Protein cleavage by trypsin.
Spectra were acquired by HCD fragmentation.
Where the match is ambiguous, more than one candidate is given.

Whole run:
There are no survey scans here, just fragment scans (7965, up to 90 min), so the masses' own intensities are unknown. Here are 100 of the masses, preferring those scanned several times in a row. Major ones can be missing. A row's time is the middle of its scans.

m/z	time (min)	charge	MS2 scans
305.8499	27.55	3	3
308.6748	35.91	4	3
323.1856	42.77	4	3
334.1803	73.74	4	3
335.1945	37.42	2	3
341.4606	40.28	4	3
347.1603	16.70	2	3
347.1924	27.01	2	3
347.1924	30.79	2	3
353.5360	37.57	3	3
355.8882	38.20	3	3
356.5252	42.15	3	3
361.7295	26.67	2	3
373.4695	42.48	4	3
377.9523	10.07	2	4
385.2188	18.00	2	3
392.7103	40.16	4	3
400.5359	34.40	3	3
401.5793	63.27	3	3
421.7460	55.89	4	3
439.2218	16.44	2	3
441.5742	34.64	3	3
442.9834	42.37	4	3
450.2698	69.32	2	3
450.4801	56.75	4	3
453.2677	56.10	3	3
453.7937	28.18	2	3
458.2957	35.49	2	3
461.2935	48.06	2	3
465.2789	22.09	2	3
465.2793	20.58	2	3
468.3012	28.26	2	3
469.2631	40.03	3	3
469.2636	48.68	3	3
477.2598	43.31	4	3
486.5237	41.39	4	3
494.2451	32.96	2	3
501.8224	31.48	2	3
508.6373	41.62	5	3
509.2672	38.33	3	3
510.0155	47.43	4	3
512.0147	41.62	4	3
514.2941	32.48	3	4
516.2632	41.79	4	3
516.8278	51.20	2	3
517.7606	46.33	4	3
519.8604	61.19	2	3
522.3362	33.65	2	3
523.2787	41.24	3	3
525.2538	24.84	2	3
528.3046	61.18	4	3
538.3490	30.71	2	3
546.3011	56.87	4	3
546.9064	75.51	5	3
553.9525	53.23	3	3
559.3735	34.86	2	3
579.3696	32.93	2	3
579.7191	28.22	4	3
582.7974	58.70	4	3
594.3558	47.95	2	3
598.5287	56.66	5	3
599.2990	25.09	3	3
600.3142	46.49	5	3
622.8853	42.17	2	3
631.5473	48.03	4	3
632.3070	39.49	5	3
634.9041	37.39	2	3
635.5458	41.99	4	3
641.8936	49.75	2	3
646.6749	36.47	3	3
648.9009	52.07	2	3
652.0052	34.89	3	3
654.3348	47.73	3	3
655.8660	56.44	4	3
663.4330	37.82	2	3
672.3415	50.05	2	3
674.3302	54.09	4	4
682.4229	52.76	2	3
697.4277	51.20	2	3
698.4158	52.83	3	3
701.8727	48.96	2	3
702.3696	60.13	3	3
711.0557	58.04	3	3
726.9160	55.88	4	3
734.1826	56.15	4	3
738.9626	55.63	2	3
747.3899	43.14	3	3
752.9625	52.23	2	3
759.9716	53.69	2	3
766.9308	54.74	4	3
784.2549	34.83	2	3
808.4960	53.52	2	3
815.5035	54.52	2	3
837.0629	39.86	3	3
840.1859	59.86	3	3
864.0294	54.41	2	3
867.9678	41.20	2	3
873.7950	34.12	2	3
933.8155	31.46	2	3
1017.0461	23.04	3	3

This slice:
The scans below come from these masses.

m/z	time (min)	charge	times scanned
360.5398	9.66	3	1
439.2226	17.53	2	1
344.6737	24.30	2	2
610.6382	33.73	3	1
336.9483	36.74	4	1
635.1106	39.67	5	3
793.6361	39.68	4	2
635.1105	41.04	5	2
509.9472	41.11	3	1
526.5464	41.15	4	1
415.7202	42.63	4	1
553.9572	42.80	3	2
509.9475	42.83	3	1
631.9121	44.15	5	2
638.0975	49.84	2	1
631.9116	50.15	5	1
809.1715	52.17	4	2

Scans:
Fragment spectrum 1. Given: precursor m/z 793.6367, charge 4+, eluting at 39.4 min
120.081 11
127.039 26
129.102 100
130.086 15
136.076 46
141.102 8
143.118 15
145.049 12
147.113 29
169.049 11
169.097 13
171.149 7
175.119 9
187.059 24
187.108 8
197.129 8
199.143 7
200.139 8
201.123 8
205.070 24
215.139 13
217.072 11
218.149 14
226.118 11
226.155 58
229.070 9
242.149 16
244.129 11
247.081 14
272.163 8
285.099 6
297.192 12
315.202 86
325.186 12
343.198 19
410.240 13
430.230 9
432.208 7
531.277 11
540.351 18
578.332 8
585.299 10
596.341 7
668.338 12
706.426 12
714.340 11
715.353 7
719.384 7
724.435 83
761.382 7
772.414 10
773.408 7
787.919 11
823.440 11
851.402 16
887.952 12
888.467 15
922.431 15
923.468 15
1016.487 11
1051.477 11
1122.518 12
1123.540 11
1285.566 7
Fragment assignments: 147.113 is y1; 218.149 is y2; 315.202 is y3; 540.351 is y5; 724.435 is y7; 719.384 is y13²⁺; 787.919 is y14²⁺; 823.440 is y15²⁺; 887.952 is y16²⁺; 923.468 is y17²⁺; 242.149 is b3; 343.198 is b4; 430.230 is b5; 772.414 is b8; 1016.487 is b10; 129.102 is y1-H2O; 130.086 is y1-NH3; 200.139 is y2-H2O; 201.123 is y2-NH3; 297.192 is y3-H2O; 706.426 is y7-H2O; 325.186 is b4-H2O; 141.102 is PA-CO internal; 169.097 is PA internal; 197.129 is IT-H2O internal; 215.139 is IT internal; 226.155 is PK internal; 244.129 is DK internal; 410.240 is PSPK internal; 432.208 is TSDK internal; 578.332 is PSPKPA internal; 136.076 is immonium Y
Call: AGITSDKVEDM[Oxidation]YAEAHEAIREDPSPKPAK (almost certain, 99%)

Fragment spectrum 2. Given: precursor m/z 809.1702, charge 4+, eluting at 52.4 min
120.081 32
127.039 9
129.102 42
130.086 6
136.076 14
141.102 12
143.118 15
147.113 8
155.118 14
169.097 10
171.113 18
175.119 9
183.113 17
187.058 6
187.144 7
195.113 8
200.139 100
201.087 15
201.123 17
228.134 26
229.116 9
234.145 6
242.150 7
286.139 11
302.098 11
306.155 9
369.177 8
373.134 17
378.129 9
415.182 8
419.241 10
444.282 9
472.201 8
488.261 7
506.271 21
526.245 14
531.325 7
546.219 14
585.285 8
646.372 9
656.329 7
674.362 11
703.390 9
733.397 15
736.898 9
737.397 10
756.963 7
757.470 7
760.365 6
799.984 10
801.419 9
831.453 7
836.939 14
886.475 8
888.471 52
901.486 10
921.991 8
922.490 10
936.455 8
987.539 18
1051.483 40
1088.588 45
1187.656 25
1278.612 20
Fragment assignments: 147.113 is y1; 234.145 is y2; 444.282 is y4; 703.390 is y6; 831.453 is y7; 888.471 is y8; 987.539 is y9; 1088.588 is y10; 1187.656 is y11; 736.898 is y14²⁺; 801.419 is y15²⁺; 836.939 is y16²⁺; 886.475 is y17²⁺; 921.991 is y18²⁺; 228.134 is b2; 646.372 is b6; 733.397 is b7; 901.486 is b9; 1278.612 is b12; 129.102 is y1-H2O; 130.086 is y1-NH3; 200.139 is a2; 141.102 is PA-CO internal; 143.118 is AV-CO internal; 169.097 is PA internal; 171.113 is AV internal; 183.113 is LS-H2O internal; 201.087 is AE internal; 201.123 is LS internal; 229.116 is DI internal; 242.150 is AVA internal; 286.139 is GDI internal; 302.098 is EGD internal; 306.155 is PAH internal; 373.134 is AEGD internal; 378.129 is FDD internal; 415.182 is DDIA internal; 419.241 is IPAH internal; 506.271 is PAHLS internal; 546.219 is PAFDD internal; 120.081 is immonium F; 737.397 is y14²⁺ 13C; 922.490 is y18²⁺ 13C
Call: NIPAHLSPAFDDIAVAEGDIVTVGQCRPLSK (highly likely, 90%)

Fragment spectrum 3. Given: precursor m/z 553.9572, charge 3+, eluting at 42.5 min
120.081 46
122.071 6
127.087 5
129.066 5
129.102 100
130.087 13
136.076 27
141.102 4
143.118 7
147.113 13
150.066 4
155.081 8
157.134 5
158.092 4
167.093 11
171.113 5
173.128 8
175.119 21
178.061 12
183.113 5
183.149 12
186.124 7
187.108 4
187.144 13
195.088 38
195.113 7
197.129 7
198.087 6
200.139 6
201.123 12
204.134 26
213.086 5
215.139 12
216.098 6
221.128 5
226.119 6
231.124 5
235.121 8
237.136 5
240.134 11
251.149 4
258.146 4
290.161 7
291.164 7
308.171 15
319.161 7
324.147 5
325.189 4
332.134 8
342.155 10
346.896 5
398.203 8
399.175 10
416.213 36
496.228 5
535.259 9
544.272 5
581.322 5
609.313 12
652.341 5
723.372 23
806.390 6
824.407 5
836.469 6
Fragment assignments: 147.113 is y1; 204.134 is y2; 319.161 is y3; 416.213 is y4; 652.341 is y6; 836.469 is y8; 195.088 is b2; 342.155 is b3; 399.175 is b4; 496.228 is b5; 609.313 is b6; 824.407 is b8; 129.102 is y1-H2O; 130.087 is y1-NH3; 186.124 is y2-H2O; 187.108 is y2-NH3; 398.203 is y4-H2O; 535.259 is y5-H2O; 324.147 is b3-H2O; 806.390 is b8-H2O; 167.093 is a2; 581.322 is a6; 127.087 is GP-CO internal; 143.118 is AV-CO internal; 155.081 is GP internal; 171.113 is AV internal; 187.144 is TI-CO internal; 197.129 is TI-H2O internal; 198.087 is NT-H2O internal; 213.086 is PD internal; 215.139 is TI internal; 216.098 is NT internal; 235.121 is HP internal; 237.136 is VH internal; 308.171 is AVH internal; 325.189 is PIN internal; 120.081 is immonium F
Call: GHFGPINTIAVHPDGK (almost certain, 99%)

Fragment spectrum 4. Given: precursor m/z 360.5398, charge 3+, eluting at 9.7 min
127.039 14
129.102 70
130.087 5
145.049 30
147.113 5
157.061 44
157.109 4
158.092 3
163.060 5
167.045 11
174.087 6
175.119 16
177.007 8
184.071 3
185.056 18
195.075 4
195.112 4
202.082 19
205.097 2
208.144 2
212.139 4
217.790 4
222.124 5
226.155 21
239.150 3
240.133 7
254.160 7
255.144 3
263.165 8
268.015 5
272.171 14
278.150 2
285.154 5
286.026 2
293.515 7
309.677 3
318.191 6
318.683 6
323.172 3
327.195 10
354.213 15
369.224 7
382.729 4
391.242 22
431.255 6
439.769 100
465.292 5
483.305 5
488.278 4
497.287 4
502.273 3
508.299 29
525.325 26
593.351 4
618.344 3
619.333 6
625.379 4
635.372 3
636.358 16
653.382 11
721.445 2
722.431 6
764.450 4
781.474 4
Fragment assignments: 175.119 is y1; 272.171 is y2; 525.325 is y4; 263.165 is y4²⁺; 653.382 is y5; 327.195 is y5²⁺; 781.474 is y6; 391.242 is y6²⁺; 439.769 is y7²⁺; 293.515 is y7³⁺; 202.082 is b2; 278.150 is b5²⁺; 157.109 is y1-H2O; 158.092 is y1-NH3; 254.160 is y2-H2O; 255.144 is y2-NH3; 508.299 is y4-NH3; 636.358 is y5-NH3; 318.683 is y5-NH3²⁺; 764.450 is y6-NH3; 382.729 is y6-NH3²⁺; 431.255 is y7-NH3²⁺; 488.278 is y8-NH3²⁺; 184.071 is b2-H2O; 185.056 is b2-NH3; 174.087 is a2; 226.155 is PK internal; 354.213 is PKQ internal
Call: SNPKQPRPR (almost certain, 99%)

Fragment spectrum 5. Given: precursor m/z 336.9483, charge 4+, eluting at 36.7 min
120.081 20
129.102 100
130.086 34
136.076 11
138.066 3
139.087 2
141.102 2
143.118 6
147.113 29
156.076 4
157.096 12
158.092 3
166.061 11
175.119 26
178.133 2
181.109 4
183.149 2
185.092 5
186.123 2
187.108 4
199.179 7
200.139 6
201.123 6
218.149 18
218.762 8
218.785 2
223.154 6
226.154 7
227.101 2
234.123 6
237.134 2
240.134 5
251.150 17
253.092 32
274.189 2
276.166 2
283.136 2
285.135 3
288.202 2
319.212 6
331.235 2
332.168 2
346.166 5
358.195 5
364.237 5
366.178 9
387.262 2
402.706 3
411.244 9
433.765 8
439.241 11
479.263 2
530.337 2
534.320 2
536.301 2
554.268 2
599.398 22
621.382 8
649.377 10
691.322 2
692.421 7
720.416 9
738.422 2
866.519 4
Fragment assignments: 147.113 is y1; 218.149 is y2; 331.235 is y3; 866.519 is y9; 433.765 is y9²⁺; 364.237 is b3; 479.263 is b4; 240.134 is b4²⁺; 129.102 is y1-H2O; 130.086 is y1-NH3; 200.139 is y2-H2O; 201.123 is y2-NH3; 199.179 is a2; 366.178 is IHD internal; 439.241 is PGRGA internal
Call: IIHDPGRGAPLAK (more likely than not, 80%)

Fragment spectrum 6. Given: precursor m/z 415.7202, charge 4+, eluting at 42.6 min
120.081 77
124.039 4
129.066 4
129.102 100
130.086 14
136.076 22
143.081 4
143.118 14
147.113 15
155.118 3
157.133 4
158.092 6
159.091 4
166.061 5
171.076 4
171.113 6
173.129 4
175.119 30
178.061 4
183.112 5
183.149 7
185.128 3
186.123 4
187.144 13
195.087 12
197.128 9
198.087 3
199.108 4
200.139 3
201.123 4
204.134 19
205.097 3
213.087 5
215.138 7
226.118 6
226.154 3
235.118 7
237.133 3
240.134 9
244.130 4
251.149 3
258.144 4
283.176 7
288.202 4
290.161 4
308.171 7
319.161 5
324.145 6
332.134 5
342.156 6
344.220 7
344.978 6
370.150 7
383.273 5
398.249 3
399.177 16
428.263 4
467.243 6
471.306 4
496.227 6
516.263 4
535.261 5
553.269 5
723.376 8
Same neutral mass as scan 3, in a different charge state and at about the same time. Shared peaks include that scan's b2, b3, b4, b5, y1, y2 and y3.
Fragment assignments: 147.113 is y1; 204.134 is y2; 319.161 is y3; 553.269 is y5; 723.376 is y7; 195.087 is b2; 342.156 is b3; 399.177 is b4; 496.227 is b5; 129.102 is y1-H2O; 130.086 is y1-NH3; 186.123 is y2-H2O; 535.261 is y5-H2O; 324.145 is b3-H2O; 308.171 is AVH internal; 120.081 is immonium F
Call: GHFGPINTIAVHPDGK (almost certain, 99%)

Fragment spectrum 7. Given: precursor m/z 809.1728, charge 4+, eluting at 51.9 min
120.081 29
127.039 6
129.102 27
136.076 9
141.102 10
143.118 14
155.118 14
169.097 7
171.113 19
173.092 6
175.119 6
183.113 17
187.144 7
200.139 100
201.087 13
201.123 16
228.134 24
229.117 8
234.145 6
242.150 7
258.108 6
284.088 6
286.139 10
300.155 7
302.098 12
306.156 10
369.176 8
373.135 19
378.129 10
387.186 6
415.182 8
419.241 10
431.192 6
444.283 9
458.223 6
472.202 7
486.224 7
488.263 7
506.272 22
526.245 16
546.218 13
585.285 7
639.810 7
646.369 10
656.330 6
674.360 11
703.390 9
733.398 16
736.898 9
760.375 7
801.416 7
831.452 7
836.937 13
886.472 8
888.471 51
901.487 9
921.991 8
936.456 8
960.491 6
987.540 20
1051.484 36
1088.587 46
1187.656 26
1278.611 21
Same precursor as scan 2. The peaks in common include that scan's y9, y10, y11, y14²⁺, y15²⁺, y16²⁺, y17²⁺ and y18²⁺.
Fragment assignments: 234.145 is y2; 444.283 is y4; 703.390 is y6; 831.452 is y7; 888.471 is y8; 987.540 is y9; 1088.587 is y10; 1187.656 is y11; 736.898 is y14²⁺; 801.416 is y15²⁺; 836.937 is y16²⁺; 886.472 is y17²⁺; 921.991 is y18²⁺; 228.134 is b2; 646.369 is b6; 733.398 is b7; 901.487 is b9; 1278.611 is b12; 639.810 is b12²⁺; 129.102 is y1-H2O; 200.139 is a2; 141.102 is PA-CO internal; 143.118 is AV-CO internal; 169.097 is PA internal; 171.113 is AV internal; 173.092 is AE-CO internal; 183.113 is LS-H2O internal; 201.087 is AE internal; 201.123 is LS internal; 229.117 is DI internal; 242.150 is AVA internal; 258.108 is AEG internal; 284.088 is EGD-H2O internal; 286.139 is GDI internal; 300.155 is DIA internal; 302.098 is EGD internal; 306.156 is PAH internal; 373.135 is AEGD internal; 378.129 is FDD internal; 415.182 is DDIA internal; 419.241 is IPAH internal; 431.192 is PAFD internal; 506.272 is PAHLS internal; 546.218 is PAFDD internal; 120.081 is immonium F
Call: NIPAHLSPAFDDIAVAEGDIVTVGQCRPLSK (highly likely, 90%)

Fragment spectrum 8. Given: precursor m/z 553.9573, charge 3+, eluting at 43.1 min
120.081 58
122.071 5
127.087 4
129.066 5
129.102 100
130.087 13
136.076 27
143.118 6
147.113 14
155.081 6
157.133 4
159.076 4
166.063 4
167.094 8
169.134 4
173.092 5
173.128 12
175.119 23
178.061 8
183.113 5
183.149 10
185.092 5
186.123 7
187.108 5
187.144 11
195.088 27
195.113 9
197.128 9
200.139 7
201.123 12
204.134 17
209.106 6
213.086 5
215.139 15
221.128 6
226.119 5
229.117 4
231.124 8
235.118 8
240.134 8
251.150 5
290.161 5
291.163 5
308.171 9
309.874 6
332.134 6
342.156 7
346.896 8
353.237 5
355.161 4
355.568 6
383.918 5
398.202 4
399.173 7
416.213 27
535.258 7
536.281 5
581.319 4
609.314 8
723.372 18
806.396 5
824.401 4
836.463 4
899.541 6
The same precursor as scan 3. Recurring here: scan 3's b3, b4, b6, b8, y1, y2, y4 and y8.
Fragment assignments: 147.113 is y1; 204.134 is y2; 416.213 is y4; 723.372 is y7; 836.463 is y8; 195.088 is b2; 342.156 is b3; 399.173 is b4; 609.314 is b6; 824.401 is b8; 129.102 is y1-H2O; 130.087 is y1-NH3; 186.123 is y2-H2O; 187.108 is y2-NH3; 398.202 is y4-H2O; 535.258 is y5-H2O; 806.396 is b8-H2O; 167.094 is a2; 581.319 is a6; 308.171 is AVH internal; 120.081 is immonium F
Call: GHFGPINTIAVHPDGK (almost certain, 99%)

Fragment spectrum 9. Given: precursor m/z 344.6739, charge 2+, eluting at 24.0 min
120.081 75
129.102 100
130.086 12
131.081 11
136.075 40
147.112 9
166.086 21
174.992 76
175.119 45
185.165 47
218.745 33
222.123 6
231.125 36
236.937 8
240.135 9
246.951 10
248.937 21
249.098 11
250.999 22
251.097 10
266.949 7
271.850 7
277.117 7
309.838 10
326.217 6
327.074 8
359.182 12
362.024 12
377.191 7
Fragment assignments: nothing assigned
Call: unassigned

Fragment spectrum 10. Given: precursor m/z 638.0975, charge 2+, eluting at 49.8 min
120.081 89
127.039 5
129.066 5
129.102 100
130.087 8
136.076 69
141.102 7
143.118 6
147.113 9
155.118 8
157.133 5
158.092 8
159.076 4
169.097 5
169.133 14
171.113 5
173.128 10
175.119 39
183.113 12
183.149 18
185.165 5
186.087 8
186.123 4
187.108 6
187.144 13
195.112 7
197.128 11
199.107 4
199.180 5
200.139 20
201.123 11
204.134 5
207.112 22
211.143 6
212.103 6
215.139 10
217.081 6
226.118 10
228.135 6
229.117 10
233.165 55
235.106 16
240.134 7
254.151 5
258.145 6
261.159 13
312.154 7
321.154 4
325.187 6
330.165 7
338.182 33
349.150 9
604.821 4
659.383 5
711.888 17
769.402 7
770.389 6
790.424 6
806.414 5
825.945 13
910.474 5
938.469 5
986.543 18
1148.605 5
Fragment assignments: nothing assigned
Call: no reliable match

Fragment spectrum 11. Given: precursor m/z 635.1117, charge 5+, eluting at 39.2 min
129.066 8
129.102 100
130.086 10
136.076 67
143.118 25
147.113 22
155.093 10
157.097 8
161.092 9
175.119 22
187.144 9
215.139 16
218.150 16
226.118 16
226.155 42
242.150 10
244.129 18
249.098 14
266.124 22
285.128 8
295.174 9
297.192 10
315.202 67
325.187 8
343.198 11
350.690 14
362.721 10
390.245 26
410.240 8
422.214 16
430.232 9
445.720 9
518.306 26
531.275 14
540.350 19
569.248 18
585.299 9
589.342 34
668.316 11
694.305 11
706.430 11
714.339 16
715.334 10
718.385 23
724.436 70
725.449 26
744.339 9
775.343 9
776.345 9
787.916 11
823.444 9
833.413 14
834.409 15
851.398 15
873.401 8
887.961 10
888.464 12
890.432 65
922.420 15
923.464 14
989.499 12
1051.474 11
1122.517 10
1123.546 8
Same neutral mass as scan 1, in a different charge state and at about the same time. Shared peaks include scan 1's b5, y1, y2, y3, y5, y7, y14²⁺ and y16²⁺.
Fragment assignments: 147.113 is y1; 218.150 is y2; 315.202 is y3; 540.350 is y5; 724.436 is y7; 362.721 is y7²⁺; 787.916 is y14²⁺; 887.961 is y16²⁺; 129.066 is b2; 242.150 is b3; 343.198 is b4; 430.232 is b5; 129.102 is y1-H2O; 130.086 is y1-NH3; 297.192 is y3-H2O; 706.430 is y7-H2O; 325.187 is b4-H2O; 410.240 is PSPK internal; 136.076 is immonium Y; 888.464 is y16²⁺ 13C
Call: AGITSDKVEDM[Oxidation]YAEAHEAIREDPSPKPAK (highly likely, 90%)
Probably co-isolated: HQGVM[Oxidation]VGM[Oxidation]GQKDSYVGDEAQSKR (4+, m/z 635.55): 175.119 is y1; 266.124 is b2; 390.245 is y3; 422.214 is b4; 518.306 is y4; 569.248 is b5; 589.342 is y5; 668.316 is b6; 718.385 is y6; 833.413 is y7; 890.432 is y8; 989.499 is y9

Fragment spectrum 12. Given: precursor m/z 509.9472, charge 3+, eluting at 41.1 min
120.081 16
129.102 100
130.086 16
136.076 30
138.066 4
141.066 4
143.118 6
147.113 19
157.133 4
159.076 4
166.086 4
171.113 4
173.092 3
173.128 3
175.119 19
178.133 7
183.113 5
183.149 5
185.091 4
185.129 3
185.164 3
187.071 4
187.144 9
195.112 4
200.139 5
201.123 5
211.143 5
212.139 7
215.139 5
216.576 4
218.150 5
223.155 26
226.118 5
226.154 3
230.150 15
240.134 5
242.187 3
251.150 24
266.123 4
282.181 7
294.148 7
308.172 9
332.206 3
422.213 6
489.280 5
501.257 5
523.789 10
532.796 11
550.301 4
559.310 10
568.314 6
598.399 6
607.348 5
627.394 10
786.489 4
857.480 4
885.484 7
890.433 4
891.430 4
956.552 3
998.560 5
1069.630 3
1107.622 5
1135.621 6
Fragment assignments: 147.113 is y1; 294.148 is y2; 251.150 is b2; 489.280 is b9²⁺; 532.796 is b10²⁺; 1135.621 is b11; 568.314 is b11²⁺; 129.102 is y1-H2O; 130.086 is y1-NH3; 230.150 is y2-CH4SO; 891.430 is y9-H2O; 332.206 is b3-H2O; 523.789 is b10-H2O²⁺; 559.310 is b11-H2O²⁺; 223.155 is a2; 1107.622 is a11
Call: HLVLRGETASAVM[Oxidation]K (highly likely, 90%)

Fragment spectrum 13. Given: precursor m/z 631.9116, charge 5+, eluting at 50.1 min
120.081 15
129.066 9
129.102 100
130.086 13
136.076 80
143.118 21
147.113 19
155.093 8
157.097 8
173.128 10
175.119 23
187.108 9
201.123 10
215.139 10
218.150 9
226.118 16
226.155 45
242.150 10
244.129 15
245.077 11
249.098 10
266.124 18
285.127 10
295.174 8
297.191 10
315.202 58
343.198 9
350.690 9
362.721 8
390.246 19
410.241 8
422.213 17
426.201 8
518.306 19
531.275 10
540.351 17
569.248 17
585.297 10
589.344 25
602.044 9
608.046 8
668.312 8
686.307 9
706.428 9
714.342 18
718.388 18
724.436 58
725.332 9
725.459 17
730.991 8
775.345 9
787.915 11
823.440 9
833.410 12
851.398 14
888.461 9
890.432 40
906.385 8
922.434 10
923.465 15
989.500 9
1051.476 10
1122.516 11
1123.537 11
Against scan 1, this peptide measures about 16.00 Da lighter. Shared peaks include that scan's b4, y1, y2, y3, y5, y7, y14²⁺ and y15²⁺.
Fragment assignments: 147.113 is y1; 218.150 is y2; 315.202 is y3; 540.351 is y5; 724.436 is y7; 362.721 is y7²⁺; 787.915 is y14²⁺; 823.440 is y15²⁺; 129.066 is b2; 242.150 is b3; 343.198 is b4; 129.102 is y1-H2O; 130.086 is y1-NH3; 201.123 is y2-NH3; 297.191 is y3-H2O; 706.428 is y7-H2O; 410.241 is PSPK internal; 136.076 is immonium Y
Call: AGITSDKVEDMYAEAHEAIREDPSPKPAK (highly likely, 90%)
Probably co-isolated: HQGVM[Oxidation]VGMGQKDSYVGDEAQSKR (4+, m/z 631.55): 175.119 is y1; 266.124 is b2; 390.246 is y3; 422.213 is b4; 518.306 is y4; 569.248 is b5; 589.344 is y5; 718.388 is y6; 833.410 is y7; 890.432 is y8; 989.500 is y9

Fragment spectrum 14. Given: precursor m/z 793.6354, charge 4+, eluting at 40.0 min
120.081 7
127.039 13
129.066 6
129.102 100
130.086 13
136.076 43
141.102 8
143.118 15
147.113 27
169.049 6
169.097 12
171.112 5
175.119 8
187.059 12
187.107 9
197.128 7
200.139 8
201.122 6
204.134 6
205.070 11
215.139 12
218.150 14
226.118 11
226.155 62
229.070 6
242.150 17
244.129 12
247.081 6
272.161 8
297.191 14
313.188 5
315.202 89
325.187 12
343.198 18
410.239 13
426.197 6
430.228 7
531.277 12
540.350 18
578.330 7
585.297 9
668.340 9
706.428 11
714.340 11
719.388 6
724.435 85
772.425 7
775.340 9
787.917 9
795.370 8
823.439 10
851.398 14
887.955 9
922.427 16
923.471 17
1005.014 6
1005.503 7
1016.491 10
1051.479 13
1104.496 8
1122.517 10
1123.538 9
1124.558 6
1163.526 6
Same precursor as scan 1. Recurring here: that scan's y3, y5, y7, y13²⁺, y14²⁺, y15²⁺, y16²⁺ and y17²⁺.
Fragment assignments: 147.113 is y1; 218.150 is y2; 315.202 is y3; 540.350 is y5; 724.435 is y7; 719.388 is y13²⁺; 787.917 is y14²⁺; 823.439 is y15²⁺; 887.955 is y16²⁺; 923.471 is y17²⁺; 1005.014 is y18²⁺; 129.066 is b2; 242.150 is b3; 343.198 is b4; 430.228 is b5; 772.425 is b8; 1016.491 is b10; 1163.526 is b11; 129.102 is y1-H2O; 130.086 is y1-NH3; 200.139 is y2-H2O; 201.122 is y2-NH3; 297.191 is y3-H2O; 706.428 is y7-H2O; 325.187 is b4-H2O; 141.102 is PA-CO internal; 143.118 is GI-CO internal; 169.097 is PA internal; 171.112 is GI internal; 197.128 is IT-H2O internal; 215.139 is IT internal; 226.155 is PK internal; 244.129 is DK internal; 272.161 is GIT internal; 313.188 is SPK internal; 410.239 is PSPK internal; 578.330 is PSPKPA internal; 136.076 is immonium Y
Call: AGITSDKVEDM[Oxidation]YAEAHEAIREDPSPKPAK (almost certain, 99%)

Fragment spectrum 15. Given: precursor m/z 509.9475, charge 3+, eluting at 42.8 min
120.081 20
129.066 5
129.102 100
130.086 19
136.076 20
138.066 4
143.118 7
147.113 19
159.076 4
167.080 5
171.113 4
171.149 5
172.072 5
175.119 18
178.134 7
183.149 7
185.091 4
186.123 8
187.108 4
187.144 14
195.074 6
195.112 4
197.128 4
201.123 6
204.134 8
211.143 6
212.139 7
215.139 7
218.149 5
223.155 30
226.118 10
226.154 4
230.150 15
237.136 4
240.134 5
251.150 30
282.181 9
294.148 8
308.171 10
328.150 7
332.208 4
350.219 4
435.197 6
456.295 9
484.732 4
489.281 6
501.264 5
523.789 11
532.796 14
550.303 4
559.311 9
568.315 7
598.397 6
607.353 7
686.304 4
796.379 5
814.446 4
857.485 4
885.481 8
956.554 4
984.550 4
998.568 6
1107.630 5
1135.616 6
Same precursor as scan 12, but 2 min later. Recurring here: scan 12's b2, b9²⁺, b10²⁺, b11, b11²⁺, y1 and y2.
Fragment assignments: 147.113 is y1; 294.148 is y2; 251.150 is b2; 350.219 is b3; 489.281 is b9²⁺; 532.796 is b10²⁺; 1135.616 is b11; 568.315 is b11²⁺; 129.102 is y1-H2O; 130.086 is y1-NH3; 230.150 is y2-CH4SO; 332.208 is b3-H2O; 523.789 is b10-H2O²⁺; 559.311 is b11-H2O²⁺; 223.155 is a2; 1107.630 is a11
Call: HLVLRGETASAVM[Oxidation]K (almost certain, 99%)

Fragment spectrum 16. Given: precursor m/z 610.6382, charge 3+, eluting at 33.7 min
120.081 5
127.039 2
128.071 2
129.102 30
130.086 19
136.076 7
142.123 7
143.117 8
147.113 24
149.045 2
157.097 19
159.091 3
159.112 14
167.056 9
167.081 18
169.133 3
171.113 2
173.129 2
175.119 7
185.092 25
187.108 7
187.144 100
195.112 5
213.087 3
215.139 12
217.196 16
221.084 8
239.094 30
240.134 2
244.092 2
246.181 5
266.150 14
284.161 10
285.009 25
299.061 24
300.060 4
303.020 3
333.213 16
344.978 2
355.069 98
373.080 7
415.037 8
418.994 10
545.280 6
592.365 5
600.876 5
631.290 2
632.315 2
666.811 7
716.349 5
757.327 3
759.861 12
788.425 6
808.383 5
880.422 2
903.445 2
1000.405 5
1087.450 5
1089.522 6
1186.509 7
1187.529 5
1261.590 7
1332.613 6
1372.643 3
Fragment assignments: 147.113 is y1; 246.181 is y2; 333.213 is y3; 632.315 is y6; 788.425 is y7; 903.445 is y8; 1089.522 is y9; 545.280 is y9²⁺; 1261.590 is y11; 631.290 is y11²⁺; 1332.613 is y12; 666.811 is y12²⁺; 716.349 is y13²⁺; 759.861 is y14²⁺; 808.383 is y15²⁺; 215.139 is b2; 129.102 is y1-H2O; 130.086 is y1-NH3; 1187.529 is y10-NH3; 187.144 is a2; 244.092 is AGD internal; 266.150 is PSV-H2O internal; 284.161 is PSV internal; 159.091 is immonium W
Call: TIPSVAGDWDRSPDSVK (almost certain, 99%)

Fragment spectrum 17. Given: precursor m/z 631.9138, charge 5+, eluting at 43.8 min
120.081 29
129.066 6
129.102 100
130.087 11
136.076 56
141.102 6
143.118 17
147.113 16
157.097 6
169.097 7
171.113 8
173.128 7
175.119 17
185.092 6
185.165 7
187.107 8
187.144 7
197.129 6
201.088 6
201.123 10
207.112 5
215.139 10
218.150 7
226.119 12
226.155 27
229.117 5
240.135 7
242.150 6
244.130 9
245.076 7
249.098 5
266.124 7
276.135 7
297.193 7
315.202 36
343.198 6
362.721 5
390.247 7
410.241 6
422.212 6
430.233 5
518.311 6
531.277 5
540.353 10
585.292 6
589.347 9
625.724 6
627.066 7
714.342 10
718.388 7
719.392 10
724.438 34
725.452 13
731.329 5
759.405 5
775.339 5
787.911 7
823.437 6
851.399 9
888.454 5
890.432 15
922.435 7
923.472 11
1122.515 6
The same precursor as scan 13, but 6 min earlier. Recurring here: that scan's y1, y2, y3, y5, y7, y7²⁺, y14²⁺ and y15²⁺.
Fragment assignments: 147.113 is y1; 218.150 is y2; 315.202 is y3; 540.353 is y5; 724.438 is y7; 362.721 is y7²⁺; 719.392 is y13²⁺; 787.911 is y14²⁺; 823.437 is y15²⁺; 923.472 is y17²⁺; 129.066 is b2; 242.150 is b3; 343.198 is b4; 430.233 is b5; 129.102 is y1-H2O; 130.087 is y1-NH3; 201.123 is y2-NH3; 297.193 is y3-H2O; 410.241 is PSPK internal; 136.076 is immonium Y
Call: AGITSDKVEDMYAEAHEAIREDPSPKPAK (highly likely, 90%)

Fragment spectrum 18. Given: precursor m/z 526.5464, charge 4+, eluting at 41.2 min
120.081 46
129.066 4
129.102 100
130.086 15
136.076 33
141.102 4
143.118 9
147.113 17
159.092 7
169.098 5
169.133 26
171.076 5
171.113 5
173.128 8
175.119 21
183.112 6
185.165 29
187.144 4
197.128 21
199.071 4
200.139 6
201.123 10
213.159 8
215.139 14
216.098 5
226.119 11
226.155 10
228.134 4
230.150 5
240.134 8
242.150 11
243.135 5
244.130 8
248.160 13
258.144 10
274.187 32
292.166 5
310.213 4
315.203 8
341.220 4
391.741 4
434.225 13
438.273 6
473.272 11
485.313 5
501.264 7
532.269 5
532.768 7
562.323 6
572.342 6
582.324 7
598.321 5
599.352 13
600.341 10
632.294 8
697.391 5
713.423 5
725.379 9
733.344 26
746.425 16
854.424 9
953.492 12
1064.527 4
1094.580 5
Fragment assignments: 147.113 is y1; 248.160 is y2; 434.225 is y4; 562.323 is y5; 725.379 is y6; 854.424 is y7; 953.492 is y8; 213.159 is b2; 600.341 is b6; 713.423 is b7; 129.102 is y1-H2O; 130.086 is y1-NH3; 230.150 is y2-H2O; 1064.527 is y9-NH3; 532.269 is y9-H2O²⁺; 532.768 is y9-NH3²⁺; 438.273 is b4-H2O; 582.324 is b6-H2O; 185.165 is a2; 572.342 is a6; 240.134 is SGL-H2O internal; 258.144 is SGL internal; 310.213 is LPV internal; 341.220 is VIQ internal; 136.076 is immonium Y
Call: IVDKSGLPVIQVEYKGETK (almost certain, 99%)

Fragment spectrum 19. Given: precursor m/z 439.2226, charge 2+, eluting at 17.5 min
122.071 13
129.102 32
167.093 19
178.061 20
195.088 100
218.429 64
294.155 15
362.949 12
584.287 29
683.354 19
Fragment assignments: 584.287 is y6; 683.354 is y7; 195.088 is b2; 294.155 is b3; 167.093 is a2
Call: GHVSAGHGR (more likely than not, 70%)

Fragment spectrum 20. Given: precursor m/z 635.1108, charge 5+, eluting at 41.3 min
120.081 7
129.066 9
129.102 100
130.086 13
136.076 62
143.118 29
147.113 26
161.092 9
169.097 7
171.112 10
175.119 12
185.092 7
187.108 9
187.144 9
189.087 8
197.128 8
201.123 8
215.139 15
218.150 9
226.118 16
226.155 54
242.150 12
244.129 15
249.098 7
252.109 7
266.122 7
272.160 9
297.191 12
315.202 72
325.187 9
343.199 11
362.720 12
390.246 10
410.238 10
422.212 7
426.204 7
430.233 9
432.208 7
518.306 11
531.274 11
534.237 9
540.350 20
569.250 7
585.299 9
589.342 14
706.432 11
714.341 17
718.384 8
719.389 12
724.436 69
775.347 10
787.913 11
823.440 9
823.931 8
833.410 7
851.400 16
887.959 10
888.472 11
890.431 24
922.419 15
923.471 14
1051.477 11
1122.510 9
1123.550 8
Same neutral mass as scan 1, at another charge, but 2 min later. Recurring here: that scan's y3, y5, y7, y13²⁺, y14²⁺, y15²⁺, y16²⁺ and y17²⁺.
Fragment assignments: 147.113 is y1; 218.150 is y2; 315.202 is y3; 540.350 is y5; 724.436 is y7; 362.720 is y7²⁺; 719.389 is y13²⁺; 787.913 is y14²⁺; 823.440 is y15²⁺; 887.959 is y16²⁺; 923.471 is y17²⁺; 129.066 is b2; 242.150 is b3; 343.199 is b4; 430.233 is b5; 129.102 is y1-H2O; 130.086 is y1-NH3; 201.123 is y2-NH3; 297.191 is y3-H2O; 325.187 is b4-H2O; 143.118 is GI-CO internal; 161.092 is TS-CO internal; 169.097 is PA internal; 171.112 is GI internal; 185.092 is PS internal; 187.144 is IT-CO internal; 189.087 is TS internal; 197.128 is IT-H2O internal; 215.139 is IT internal; 226.155 is PK internal; 244.129 is DK internal; 272.160 is GIT internal; 410.238 is PSPK internal; 432.208 is TSDK internal; 136.076 is immonium Y
Call: AGITSDKVEDM[Oxidation]YAEAHEAIREDPSPKPAK (almost certain, 99%)
Probably co-isolated: HQGVM[Oxidation]VGM[Oxidation]GQKDSYVGDEAQSKR (4+, m/z 635.55): 175.119 is y1; 266.122 is b2; 390.246 is y3; 422.212 is b4; 518.306 is y4; 569.250 is b5; 589.342 is y5; 718.384 is y6; 833.410 is y7; 890.431 is y8

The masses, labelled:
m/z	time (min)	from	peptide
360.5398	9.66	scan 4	SNPKQPRPR
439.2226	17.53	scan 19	GHVSAGHGR (uncertain)
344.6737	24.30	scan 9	unassigned
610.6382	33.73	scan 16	TIPSVAGDWDRSPDSVK
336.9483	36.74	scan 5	IIHDPGRGAPLAK (uncertain)
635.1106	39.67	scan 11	AGITSDKVEDM[Oxidation]YAEAHEAIREDPSPKPAK
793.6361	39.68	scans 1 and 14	AGITSDKVEDM[Oxidation]YAEAHEAIREDPSPKPAK
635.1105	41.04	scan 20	AGITSDKVEDM[Oxidation]YAEAHEAIREDPSPKPAK
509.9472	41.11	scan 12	HLVLRGETASAVM[Oxidation]K
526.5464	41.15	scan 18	IVDKSGLPVIQVEYKGETK
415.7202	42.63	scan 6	GHFGPINTIAVHPDGK
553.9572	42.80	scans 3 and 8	GHFGPINTIAVHPDGK
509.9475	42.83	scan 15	HLVLRGETASAVM[Oxidation]K
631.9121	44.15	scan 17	AGITSDKVEDMYAEAHEAIREDPSPKPAK
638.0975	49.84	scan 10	unassigned
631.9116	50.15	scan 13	AGITSDKVEDMYAEAHEAIREDPSPKPAK
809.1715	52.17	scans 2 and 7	NIPAHLSPAFDDIAVAEGDIVTVGQCRPLSK